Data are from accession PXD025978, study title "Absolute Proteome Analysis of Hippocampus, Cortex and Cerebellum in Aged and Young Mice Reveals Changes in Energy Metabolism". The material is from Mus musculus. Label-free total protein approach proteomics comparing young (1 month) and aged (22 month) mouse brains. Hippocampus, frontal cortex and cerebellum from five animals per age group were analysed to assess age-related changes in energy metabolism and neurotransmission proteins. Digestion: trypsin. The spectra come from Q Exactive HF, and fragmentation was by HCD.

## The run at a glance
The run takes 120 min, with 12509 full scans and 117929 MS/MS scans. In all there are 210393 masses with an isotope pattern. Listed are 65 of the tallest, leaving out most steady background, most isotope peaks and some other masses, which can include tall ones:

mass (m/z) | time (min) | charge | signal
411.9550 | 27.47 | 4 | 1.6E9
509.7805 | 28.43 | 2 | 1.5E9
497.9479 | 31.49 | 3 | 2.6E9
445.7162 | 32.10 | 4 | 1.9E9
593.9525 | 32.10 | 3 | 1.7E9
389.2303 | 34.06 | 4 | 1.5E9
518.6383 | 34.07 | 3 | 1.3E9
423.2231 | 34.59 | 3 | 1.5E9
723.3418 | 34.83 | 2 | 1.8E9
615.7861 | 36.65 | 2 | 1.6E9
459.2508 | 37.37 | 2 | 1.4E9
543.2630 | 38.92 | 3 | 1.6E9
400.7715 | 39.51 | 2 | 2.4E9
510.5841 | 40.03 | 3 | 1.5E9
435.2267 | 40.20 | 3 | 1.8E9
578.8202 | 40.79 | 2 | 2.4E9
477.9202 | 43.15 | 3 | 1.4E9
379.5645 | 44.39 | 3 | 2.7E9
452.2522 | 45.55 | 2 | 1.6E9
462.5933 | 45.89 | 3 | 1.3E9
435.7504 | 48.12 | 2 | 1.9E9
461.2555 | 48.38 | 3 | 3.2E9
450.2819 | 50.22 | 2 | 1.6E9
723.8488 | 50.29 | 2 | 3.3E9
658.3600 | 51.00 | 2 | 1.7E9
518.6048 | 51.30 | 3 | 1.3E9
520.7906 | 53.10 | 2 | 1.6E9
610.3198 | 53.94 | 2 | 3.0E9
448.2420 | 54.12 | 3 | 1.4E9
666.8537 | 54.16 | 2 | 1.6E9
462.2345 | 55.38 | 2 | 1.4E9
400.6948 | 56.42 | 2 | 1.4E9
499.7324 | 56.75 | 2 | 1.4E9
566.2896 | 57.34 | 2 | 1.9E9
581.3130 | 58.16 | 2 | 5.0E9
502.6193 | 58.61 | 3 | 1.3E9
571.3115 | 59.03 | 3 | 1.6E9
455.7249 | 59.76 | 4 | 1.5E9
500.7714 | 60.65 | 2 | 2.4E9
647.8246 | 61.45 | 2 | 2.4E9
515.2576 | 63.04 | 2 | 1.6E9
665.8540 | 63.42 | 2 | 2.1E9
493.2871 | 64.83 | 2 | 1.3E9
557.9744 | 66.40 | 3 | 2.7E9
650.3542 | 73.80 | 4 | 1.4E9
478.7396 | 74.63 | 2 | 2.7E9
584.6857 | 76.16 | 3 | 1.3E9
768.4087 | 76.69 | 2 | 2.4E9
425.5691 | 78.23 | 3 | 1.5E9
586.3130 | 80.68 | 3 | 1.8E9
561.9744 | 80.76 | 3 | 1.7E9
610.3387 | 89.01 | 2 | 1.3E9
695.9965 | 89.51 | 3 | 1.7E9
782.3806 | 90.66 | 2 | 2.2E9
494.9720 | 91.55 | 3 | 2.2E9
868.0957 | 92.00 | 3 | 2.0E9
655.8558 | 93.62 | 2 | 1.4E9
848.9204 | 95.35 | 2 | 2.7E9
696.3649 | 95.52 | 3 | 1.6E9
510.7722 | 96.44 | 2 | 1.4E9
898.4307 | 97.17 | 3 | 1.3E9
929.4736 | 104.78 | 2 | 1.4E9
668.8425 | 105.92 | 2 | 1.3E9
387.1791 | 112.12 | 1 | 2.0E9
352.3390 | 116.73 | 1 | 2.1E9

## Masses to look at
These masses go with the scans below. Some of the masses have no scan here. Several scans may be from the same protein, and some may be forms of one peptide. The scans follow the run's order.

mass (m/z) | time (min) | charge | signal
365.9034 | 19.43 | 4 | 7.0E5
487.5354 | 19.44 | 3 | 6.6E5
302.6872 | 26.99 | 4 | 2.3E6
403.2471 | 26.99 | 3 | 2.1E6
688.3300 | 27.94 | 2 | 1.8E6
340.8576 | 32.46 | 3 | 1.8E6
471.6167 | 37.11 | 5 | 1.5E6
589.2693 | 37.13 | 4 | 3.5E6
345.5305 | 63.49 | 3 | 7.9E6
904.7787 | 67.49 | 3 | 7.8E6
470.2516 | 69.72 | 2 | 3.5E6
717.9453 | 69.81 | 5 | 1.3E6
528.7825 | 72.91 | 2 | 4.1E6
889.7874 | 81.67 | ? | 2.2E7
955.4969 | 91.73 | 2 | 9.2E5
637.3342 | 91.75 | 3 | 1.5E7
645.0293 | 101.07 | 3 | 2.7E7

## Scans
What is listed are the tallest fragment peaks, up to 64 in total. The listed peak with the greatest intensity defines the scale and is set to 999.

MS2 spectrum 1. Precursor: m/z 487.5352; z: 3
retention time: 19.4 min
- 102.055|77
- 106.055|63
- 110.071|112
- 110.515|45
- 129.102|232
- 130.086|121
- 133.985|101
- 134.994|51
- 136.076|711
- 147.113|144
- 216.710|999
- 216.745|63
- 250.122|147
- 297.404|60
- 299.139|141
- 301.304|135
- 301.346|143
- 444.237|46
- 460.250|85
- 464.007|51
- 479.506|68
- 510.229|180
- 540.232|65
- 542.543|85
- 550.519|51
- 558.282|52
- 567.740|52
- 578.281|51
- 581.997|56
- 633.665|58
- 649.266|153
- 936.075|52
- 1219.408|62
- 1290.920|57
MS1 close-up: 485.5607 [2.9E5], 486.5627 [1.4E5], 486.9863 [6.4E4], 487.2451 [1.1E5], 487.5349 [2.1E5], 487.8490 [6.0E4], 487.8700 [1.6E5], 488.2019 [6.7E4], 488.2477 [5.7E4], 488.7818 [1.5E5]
Matched peaks:
Imm-E 102.055
Imm-H 110.071
y1-18 129.102
y1-17 130.086
Imm-Y 136.076
y1 147.113
y2 250.122
a2 299.139
y8(2+) 510.229
int DHRM 540.232
y9(2+) 567.740
y10(2+) 649.266
Best candidate: YYDHRMDTECK
Est. probability: 95%
Alternative assignments: n/a
Source protein: Myotubularin-related protein 5 (Sbf1, Q6ZPE2)

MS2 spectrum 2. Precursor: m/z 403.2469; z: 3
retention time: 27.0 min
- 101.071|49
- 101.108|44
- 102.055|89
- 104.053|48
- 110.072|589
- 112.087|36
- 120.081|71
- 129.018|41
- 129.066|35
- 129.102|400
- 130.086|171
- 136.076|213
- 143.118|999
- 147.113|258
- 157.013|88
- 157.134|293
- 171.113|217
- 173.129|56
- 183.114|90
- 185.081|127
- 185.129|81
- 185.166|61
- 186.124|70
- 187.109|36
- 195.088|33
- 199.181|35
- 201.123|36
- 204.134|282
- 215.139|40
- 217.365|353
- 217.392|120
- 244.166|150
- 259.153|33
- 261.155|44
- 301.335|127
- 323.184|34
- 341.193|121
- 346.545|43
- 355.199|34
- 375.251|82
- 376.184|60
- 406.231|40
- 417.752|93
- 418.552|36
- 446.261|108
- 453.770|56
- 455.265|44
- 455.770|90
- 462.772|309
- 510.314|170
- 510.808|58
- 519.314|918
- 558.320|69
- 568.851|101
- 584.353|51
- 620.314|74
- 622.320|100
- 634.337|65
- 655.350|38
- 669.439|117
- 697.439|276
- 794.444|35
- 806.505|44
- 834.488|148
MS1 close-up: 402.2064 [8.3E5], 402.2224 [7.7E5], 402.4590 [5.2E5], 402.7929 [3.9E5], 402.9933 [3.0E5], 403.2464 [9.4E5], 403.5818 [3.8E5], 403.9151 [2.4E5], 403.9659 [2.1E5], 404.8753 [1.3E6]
Matched peaks:
Imm-K 101.108
Imm-H 110.072
Imm-R-17 112.087
y1-18 129.102
y1-17 130.086
a2 143.118
y1 147.113
b2 171.113
y2-18 186.124
y2-17 187.109
int HG 195.088
y2 204.134
y3-18 323.184
y3 341.193
y10(3+) 346.545
y8(2+) 406.231
y9-18(2+) 453.770
y9(2+) 462.772
y10-18(2+) 510.314
y10(2+) 519.314
y11(2+) 568.851
y7 655.350
a7 669.439
b7 697.439
Best candidate: AVLLRSGGLHGK
Est. probability: 99%
Alternative assignments: n/a
Source protein: Myotubularin-related protein 5 (Sbf1, Q6ZPE2)

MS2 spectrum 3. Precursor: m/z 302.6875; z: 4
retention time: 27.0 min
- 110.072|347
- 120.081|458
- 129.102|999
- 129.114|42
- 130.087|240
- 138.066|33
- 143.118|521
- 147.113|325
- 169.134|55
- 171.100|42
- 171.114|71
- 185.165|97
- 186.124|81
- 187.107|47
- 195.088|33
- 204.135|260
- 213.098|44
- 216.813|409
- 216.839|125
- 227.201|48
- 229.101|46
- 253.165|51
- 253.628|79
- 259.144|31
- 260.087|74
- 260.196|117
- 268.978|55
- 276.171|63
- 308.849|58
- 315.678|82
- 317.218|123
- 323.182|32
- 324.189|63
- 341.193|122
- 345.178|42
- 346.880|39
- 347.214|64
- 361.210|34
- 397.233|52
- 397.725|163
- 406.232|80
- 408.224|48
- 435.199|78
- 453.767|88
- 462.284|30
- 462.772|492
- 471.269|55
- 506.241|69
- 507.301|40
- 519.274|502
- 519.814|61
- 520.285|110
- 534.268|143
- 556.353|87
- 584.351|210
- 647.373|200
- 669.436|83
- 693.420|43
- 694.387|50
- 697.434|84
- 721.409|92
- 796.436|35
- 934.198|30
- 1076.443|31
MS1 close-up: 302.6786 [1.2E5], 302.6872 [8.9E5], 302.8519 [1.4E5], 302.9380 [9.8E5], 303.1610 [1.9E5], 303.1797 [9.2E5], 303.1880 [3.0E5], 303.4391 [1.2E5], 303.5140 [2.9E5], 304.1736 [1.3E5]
The same neutral mass as scan 2, at another charge and at about the same time. The peaks in common include scan 2's b2, b7, y1, y2, y3, y8(2+) and y9(2+).
Matched peaks:
Imm-H 110.072
y1-18 129.102
Imm-R 129.114
y1-17 130.087
a2 143.118
y1 147.113
y3(2+) 171.100
b2 171.114
y2-18 186.124
y2-17 187.107
y2 204.135
y9(3+) 308.849
y3-18 323.182
y3 341.193
y8(2+) 406.232
y9-18(2+) 453.767
y9(2+) 462.772
a7 669.436
b7 697.434
Best candidate: AVLLRSGGLHGK
Est. probability: 99%
Alternative assignments: n/a
Source protein: Myotubularin-related protein 5 (Sbf1, Q6ZPE2)

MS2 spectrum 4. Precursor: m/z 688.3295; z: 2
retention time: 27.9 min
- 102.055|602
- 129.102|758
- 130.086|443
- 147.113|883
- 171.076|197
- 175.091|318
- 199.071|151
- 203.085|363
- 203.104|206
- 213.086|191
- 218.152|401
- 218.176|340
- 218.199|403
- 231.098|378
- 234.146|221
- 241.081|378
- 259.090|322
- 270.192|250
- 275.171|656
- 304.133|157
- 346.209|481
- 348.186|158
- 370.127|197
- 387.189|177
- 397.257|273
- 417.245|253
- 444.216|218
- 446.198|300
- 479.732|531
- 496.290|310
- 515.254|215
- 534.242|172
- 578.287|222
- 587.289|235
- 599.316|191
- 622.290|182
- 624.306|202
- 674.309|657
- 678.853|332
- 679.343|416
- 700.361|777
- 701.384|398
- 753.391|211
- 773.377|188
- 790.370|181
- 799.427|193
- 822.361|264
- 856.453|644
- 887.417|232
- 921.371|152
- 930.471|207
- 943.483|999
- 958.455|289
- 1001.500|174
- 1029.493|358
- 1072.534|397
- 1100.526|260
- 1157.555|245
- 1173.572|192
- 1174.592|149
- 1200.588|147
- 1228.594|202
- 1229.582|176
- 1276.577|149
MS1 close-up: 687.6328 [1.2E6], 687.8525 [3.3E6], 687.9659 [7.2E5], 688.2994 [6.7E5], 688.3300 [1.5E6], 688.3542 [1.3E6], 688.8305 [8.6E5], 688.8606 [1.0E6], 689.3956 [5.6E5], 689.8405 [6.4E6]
Matched peaks:
Imm-E 102.055
y1-18 129.102
y1-17 130.086
y1 147.113
a2 175.091
b2 203.085
b3 304.133
y3 397.257
y11-18(2+) 578.287
y11(2+) 587.289
y5 599.316
y6 700.361
y7 799.427
y8 856.453
y9 943.483
y10 1072.534
y11 1173.572
y12 1276.577
Best candidate: VCTESGVTSDHLK
Est. probability: 99%
Alternative assignments: n/a
Source protein: Myotubularin-related protein 5 (Sbf1, Q6ZPE2)
Probable second peptide in the scan: RLPEQEEEEEEEEEEK/3 at m/z 687.63, with b2 270.192, b4 496.290, y4 534.242, b6 753.391, y7 921.371

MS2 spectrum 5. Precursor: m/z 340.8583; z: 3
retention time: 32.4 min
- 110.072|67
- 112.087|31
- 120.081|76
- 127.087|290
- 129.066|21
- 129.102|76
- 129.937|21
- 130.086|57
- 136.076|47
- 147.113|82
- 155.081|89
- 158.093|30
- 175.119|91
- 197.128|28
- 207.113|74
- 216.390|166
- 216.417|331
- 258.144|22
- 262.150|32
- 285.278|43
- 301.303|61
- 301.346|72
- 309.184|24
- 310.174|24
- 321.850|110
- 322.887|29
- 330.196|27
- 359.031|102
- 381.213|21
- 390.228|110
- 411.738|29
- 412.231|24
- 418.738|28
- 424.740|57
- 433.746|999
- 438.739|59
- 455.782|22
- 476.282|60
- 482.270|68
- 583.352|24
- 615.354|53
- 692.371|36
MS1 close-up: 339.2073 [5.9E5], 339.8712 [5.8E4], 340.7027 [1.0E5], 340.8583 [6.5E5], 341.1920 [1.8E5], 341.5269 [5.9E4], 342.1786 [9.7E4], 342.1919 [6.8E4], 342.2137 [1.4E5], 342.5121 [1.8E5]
Matched peaks:
Imm-R-17 112.087
Imm-F 120.081
a2 127.087
b2 155.081
y1-17 158.093
y1 175.119
y2 262.150
y8(3+) 321.850
y6(2+) 390.228
y7-18(2+) 424.740
y7(2+) 433.746
y4 476.282
y8(2+) 482.270
y5-17 615.354
Best candidate: GPSFRTLSR
Est. probability: 95%
Alternative assignments: n/a
Source protein: Myotubularin-related protein 5 (Sbf1, Q6ZPE2)

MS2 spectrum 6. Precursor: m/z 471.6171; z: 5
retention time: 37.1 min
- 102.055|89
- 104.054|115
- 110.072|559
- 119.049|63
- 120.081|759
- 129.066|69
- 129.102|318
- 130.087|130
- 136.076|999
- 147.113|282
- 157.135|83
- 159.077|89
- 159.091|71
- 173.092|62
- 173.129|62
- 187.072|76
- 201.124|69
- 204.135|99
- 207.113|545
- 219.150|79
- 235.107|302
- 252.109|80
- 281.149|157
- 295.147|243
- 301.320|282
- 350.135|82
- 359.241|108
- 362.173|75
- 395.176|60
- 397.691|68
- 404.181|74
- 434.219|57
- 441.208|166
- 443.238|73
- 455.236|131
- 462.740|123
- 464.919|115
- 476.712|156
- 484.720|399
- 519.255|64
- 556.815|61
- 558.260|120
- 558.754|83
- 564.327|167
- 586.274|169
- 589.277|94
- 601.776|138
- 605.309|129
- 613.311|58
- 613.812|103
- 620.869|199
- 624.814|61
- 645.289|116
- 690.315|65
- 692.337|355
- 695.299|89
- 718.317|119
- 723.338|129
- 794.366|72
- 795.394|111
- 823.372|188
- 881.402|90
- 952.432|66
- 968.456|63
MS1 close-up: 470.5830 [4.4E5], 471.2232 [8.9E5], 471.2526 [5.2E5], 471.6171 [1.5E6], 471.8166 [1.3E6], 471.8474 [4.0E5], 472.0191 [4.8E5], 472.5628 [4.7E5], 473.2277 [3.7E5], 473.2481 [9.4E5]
Matched peaks:
Imm-M 104.054
Imm-H 110.072
Imm-F 120.081
y1-18 129.102
y1-17 130.087
Imm-Y 136.076
y1 147.113
int SA 159.077
int LS-28 173.129
int AD 187.072
int LS 201.124
y2 204.135
a2 207.113
b2 235.107
int GGH 252.109
b3 350.135
y7(2+) 362.173
y8(2+) 397.691
y9(2+) 441.208
y5 455.236
b9(2+) 476.712
y10(2+) 484.720
y11(2+) 558.260
y6 586.274
y12(2+) 601.776
y13(2+) 645.289
y7 723.338
y8 794.366
y9 881.402
y10 968.456
Best candidate: YADSSGRNTLSSFSSAHMGGHGK
Est. probability: 99%
Alternative assignments: n/a
Source protein: Myotubularin-related protein 5 (Sbf1, Q6ZPE2)

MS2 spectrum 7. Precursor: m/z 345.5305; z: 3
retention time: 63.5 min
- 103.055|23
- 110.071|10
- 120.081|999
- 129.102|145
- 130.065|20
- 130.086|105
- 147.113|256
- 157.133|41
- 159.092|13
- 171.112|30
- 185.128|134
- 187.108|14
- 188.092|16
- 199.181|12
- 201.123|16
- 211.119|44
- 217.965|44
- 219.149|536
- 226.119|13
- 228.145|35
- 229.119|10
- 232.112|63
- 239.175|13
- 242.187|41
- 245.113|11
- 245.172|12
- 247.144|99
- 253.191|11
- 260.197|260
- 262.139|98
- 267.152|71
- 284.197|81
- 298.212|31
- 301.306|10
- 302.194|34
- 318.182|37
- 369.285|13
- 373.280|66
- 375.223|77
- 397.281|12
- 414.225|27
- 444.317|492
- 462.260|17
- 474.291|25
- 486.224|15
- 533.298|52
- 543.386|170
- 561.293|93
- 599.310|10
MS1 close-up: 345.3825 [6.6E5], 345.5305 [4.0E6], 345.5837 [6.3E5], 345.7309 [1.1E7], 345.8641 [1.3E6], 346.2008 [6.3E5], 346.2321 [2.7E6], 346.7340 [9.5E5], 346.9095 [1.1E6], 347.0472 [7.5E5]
Matched peaks:
Imm-F 120.081
y1-18 129.102
y1-17 130.086
y1 147.113
Imm-W 159.092
int LD-28 201.123
b2-17 211.119
int FV-28 219.149
b2 228.145
int LD 229.119
y2-17 245.113
int FV 247.144
y2 262.139
y3 375.223
b3 414.225
y4 474.291
a4 533.298
b4 561.293
Best candidate: ARWFVLDK
Est. probability: 99%
Alternative assignments: n/a
Source protein: Myotubularin-related protein 5 (Sbf1, Q6ZPE2)

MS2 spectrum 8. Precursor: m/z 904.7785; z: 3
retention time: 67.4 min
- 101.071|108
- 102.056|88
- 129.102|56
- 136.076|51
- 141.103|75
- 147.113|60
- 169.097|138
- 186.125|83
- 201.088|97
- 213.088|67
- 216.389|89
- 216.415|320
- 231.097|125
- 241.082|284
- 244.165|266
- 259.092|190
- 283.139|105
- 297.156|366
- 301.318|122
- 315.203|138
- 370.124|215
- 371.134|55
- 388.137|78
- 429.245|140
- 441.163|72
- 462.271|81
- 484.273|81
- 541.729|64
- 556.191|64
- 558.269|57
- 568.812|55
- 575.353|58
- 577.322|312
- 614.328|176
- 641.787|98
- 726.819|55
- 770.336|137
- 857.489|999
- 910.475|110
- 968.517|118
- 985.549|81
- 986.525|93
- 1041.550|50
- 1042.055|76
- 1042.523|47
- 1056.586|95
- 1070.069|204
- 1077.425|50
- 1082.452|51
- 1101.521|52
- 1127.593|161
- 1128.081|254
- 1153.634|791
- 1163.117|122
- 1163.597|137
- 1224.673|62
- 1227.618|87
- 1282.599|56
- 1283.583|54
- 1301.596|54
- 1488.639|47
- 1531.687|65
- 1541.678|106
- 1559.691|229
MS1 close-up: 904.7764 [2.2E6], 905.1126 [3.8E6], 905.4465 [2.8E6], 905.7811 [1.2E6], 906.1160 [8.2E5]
Matched peaks:
Imm-Q 101.071
a1 102.056
y1-18 129.102
int AP-28 141.103
y1 147.113
int AP 169.097
int EA 201.088
a2 231.097
b2-18 241.082
y2 244.165
b2 259.092
int QPG 283.139
int PAQ 297.156
y3 315.203
b3-18 370.124
b3 388.137
y8(2+) 429.245
b4-18 441.163
y4 462.271
b11-18(2+) 541.729
b5-18 556.191
y11-17(2+) 568.812
y5 575.353
y11(2+) 577.322
int PGQLFA 614.328
b13-18(2+) 641.787
y8 857.489
y9-17 968.517
y9 985.549
y21(2+) 1041.550
y21(2+) 13C 1042.055
y10 1056.586
y22(2+) 1070.069
b11-18 1082.452
y23(2+) 1127.593
y11 1153.634
y24(2+) 1163.117
y12 1224.673
y25(2+) 1227.618
b15 1488.639
b16-18 1541.678
b16 1559.691
Best candidate: EEEADGGGQARLSSTAPAQPGQLFAPK
Est. probability: 99%
Alternative assignments: n/a
Source protein: Myotubularin-related protein 5 (Sbf1, Q6ZPE2)

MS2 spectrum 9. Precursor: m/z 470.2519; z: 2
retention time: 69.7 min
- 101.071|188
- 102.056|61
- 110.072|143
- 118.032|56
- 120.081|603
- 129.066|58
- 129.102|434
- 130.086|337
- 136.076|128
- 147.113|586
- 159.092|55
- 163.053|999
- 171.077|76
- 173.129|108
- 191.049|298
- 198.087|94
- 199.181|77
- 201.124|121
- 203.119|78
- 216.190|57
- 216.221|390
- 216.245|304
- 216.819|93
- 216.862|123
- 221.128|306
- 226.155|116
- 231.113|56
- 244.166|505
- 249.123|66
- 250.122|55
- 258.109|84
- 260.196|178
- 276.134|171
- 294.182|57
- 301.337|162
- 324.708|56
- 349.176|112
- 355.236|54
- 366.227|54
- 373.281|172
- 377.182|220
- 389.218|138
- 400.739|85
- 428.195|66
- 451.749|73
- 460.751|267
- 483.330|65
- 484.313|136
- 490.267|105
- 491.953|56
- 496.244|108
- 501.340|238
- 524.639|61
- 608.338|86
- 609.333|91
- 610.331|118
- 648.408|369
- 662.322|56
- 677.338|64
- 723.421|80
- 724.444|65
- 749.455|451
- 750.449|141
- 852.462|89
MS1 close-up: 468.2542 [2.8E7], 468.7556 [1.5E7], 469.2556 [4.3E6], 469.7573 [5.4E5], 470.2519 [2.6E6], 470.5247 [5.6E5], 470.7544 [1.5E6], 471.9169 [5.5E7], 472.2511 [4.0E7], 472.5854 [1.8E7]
Matched peaks:
Imm-Q 101.071
Imm-F 120.081
y1-18 129.102
y1-17 130.086
y1 147.113
a2 163.053
b2 191.049
int TF-28 221.128
int TF-18 231.113
int TF 249.123
y2 260.196
int FQ 276.134
y5(2+) 324.708
int QLL 355.236
y6-18(2+) 366.227
y3 373.281
int TFQ 377.182
int FQL 389.218
y4-18 483.330
y4-17 484.313
int TFQL 490.267
y4 501.340
y5 648.408
y6 749.455
y7 852.462
Best candidate: SCTFQLLK
Est. probability: 99%
Alternative assignments: n/a
Source protein: Myotubularin-related protein 5 (Sbf1, Q6ZPE2)

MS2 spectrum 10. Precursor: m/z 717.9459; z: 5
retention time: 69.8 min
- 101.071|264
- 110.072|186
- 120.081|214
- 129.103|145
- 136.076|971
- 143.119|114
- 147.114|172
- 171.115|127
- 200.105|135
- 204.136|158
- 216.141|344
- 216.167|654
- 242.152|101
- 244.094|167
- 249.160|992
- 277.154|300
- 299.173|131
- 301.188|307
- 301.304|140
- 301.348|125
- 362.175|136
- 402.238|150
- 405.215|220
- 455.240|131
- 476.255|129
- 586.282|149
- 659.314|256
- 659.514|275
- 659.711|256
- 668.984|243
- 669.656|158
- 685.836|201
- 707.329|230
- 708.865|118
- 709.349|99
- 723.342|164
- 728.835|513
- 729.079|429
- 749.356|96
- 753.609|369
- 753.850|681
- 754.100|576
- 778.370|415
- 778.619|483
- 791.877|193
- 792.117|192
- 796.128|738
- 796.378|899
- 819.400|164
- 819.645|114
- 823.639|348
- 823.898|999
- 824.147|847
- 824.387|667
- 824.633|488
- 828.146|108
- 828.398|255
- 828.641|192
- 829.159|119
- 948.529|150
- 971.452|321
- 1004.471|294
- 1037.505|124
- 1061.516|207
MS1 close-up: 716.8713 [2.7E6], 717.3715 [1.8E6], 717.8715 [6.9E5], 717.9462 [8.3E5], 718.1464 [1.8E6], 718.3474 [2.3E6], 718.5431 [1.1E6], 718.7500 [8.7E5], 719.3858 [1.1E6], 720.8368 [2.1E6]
Against scan 6, this peptide measures about 1231.64 Da heavier. Shared peaks include scan 6's y1, y2, y5, y6, y7 and y7(2+).
Matched peaks:
Imm-Q 101.071
Imm-H 110.072
Imm-F 120.081
y1-18 129.103
Imm-Y 136.076
y1 147.114
y2 204.136
a2 249.160
b2 277.154
int QAV 299.173
y7(2+) 362.175
b3 405.215
y5 455.240
b4 476.255
y6 586.282
y20(3+) 668.984
y21(3+) 707.329
y7 723.342
y28(3+) 971.452
y29(3+) 1004.471
y30(3+) 1037.505
Best candidate: YLQAVVSSMPRYADSSGRNTLSSFSSAHMGGHGK
Est. probability: 90%
Alternative assignments: n/a
Source protein: Myotubularin-related protein 5 (Sbf1, Q6ZPE2)

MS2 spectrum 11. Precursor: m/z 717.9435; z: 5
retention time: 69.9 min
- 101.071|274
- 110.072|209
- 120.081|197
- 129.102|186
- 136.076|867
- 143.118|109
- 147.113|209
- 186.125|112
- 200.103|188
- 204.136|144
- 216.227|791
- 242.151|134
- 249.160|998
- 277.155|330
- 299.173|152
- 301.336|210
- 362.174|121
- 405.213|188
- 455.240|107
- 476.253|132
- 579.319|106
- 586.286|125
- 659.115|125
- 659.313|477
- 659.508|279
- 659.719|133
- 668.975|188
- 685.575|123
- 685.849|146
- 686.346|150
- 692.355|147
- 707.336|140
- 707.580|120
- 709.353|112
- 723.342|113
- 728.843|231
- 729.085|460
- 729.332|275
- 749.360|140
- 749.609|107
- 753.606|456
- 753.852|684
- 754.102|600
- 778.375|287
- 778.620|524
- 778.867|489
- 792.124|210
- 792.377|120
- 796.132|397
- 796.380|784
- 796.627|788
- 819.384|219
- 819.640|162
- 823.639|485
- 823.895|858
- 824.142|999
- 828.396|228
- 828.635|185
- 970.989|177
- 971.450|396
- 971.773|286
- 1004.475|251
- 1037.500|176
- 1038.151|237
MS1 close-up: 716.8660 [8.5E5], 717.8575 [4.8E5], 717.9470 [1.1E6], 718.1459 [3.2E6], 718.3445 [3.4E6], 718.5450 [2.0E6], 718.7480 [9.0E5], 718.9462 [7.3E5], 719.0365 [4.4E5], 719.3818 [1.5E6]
The same precursor as scan 10 and at about the same time. Shared peaks include that scan's y6, y7, y7(2+), y20(3+), y21(3+), y28(3+), y29(3+) and y30(3+).
Matched peaks:
Imm-Q 101.071
Imm-H 110.072
Imm-F 120.081
y1-18 129.102
Imm-Y 136.076
y1 147.113
y2-18 186.125
y2 204.136
a2 249.160
b2 277.155
int QAV 299.173
y7(2+) 362.174
b3 405.213
y5 455.240
b4 476.253
y6 586.286
y20(3+) 668.975
y21(3+) 707.336
y7 723.342
y28(3+) 971.450
y29(3+) 1004.475
y30(3+) 1037.500
Best candidate: YLQAVVSSMPRYADSSGRNTLSSFSSAHMGGHGK
Est. probability: 90%
Alternative assignments: n/a
Source protein: Myotubularin-related protein 5 (Sbf1, Q6ZPE2)

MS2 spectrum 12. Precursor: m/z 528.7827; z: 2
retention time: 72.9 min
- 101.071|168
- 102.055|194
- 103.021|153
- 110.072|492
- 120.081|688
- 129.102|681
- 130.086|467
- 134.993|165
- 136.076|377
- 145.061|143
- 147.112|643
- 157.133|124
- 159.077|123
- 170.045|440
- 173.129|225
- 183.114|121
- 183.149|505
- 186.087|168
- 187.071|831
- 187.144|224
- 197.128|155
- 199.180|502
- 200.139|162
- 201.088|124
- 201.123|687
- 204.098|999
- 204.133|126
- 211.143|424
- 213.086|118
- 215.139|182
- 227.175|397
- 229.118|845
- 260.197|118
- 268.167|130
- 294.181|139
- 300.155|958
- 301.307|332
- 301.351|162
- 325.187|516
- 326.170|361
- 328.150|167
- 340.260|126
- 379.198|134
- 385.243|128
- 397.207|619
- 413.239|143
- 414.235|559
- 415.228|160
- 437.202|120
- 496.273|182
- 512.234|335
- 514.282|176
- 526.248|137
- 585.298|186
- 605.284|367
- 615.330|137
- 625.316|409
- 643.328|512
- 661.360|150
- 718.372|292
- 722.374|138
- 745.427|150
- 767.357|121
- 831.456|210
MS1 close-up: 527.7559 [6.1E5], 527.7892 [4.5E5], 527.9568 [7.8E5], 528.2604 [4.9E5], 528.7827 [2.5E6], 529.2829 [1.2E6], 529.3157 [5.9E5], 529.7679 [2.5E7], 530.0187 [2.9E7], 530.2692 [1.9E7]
Matched peaks:
Imm-E 102.055
y2-18 186.087
y2-17 187.071
a2 201.123
y2 204.098
b2 229.118
b3 300.155
int PLN 325.187
int TEP 328.150
a4 385.243
y4-17 397.207
b4 413.239
y4 414.235
b5-18 496.273
b5 514.282
y5-17 526.248
a6 615.330
b6-18 625.316
b6 643.328
b7-18 722.374
Best candidate: VEALTEPLNA
Est. probability: 99%
Alternative assignments: n/a
Source protein: CKLF-like MARVEL transmembrane domain-containing protein 6 (Cmtm6, Q9CZ69)

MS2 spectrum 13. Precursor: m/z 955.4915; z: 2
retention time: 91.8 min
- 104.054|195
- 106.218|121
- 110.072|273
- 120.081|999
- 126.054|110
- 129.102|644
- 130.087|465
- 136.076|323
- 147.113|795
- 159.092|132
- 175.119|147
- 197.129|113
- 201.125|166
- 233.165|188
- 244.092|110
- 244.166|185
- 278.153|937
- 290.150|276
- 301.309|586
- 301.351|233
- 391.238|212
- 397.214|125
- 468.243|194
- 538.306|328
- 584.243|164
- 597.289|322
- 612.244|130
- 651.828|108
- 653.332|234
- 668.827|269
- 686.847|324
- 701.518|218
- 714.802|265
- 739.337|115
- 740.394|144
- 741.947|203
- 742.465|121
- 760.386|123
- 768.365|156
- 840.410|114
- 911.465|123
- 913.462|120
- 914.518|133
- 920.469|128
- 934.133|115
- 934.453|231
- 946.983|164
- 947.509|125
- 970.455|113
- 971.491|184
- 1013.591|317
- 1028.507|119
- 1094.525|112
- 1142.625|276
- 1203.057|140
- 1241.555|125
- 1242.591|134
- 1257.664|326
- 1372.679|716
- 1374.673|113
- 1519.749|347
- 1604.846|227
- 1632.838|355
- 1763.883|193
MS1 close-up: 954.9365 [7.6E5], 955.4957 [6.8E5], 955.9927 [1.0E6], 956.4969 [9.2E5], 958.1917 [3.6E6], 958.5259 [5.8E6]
Matched peaks:
Imm-M 104.054
Imm-F 120.081
y1-18 129.102
y1-17 130.087
y1 147.113
y2 278.153
b3 290.150
y3 391.238
y4 538.306
y5 653.332
b13(2+) 686.847
b14(2+) 760.386
y6 768.365
y16-17(2+) 911.465
b9 914.518
p-17(2+) 946.983
b10 1013.591
b11 1142.625
b12 1257.664
b13 1372.679
b14 1519.749
a15 1604.846
b15 1632.838
b16 1763.883
Best candidate: AAFLGQRGLVEDDFLMK
Est. probability: 99%
Alternative assignments: n/a
Source protein: Myotubularin-related protein 5 (Sbf1, Q6ZPE2)

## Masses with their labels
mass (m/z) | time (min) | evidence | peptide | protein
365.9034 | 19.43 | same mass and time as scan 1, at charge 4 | YYDHRMDTECK | Sbf1
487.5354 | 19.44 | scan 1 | YYDHRMDTECK | Sbf1
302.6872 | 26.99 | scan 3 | AVLLRSGGLHGK | Sbf1
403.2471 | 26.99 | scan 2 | AVLLRSGGLHGK | Sbf1
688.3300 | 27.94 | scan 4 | VCTESGVTSDHLK | Sbf1
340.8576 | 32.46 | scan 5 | GPSFRTLSR | Sbf1
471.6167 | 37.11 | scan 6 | YADSSGRNTLSSFSSAHMGGHGK | Sbf1
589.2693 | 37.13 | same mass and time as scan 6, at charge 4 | YADSSGRNTLSSFSSAHMGGHGK | Sbf1
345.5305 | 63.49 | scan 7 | ARWFVLDK | Sbf1
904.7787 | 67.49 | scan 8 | EEEADGGGQARLSSTAPAQPGQLFAPK | Sbf1
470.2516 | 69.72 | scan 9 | SCTFQLLK | Sbf1
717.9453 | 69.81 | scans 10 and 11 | YLQAVVSSMPRYADSSGRNTLSSFSSAHMGGHGK | Sbf1
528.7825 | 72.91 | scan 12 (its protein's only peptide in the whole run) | VEALTEPLNA | Cmtm6 (rests on one peptide)
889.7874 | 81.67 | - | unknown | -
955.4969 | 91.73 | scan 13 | AAFLGQRGLVEDDFLMK | Sbf1
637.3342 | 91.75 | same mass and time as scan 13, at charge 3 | AAFLGQRGLVEDDFLMK | Sbf1
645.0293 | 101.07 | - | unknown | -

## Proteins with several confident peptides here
- Scans 1, 2, 3, 4, 5, 6, 7, 8, 9, 10, 11 and 13: 10 peptides of Myotubularin-related protein 5 (Sbf1, Q6ZPE2). These scans cover residues 105-131, 402-418, 837-849, 985-992, 1045-1053, 1204-1215, 1244-1277, 1780-1787 and 1794-1804 of its 1867 residues.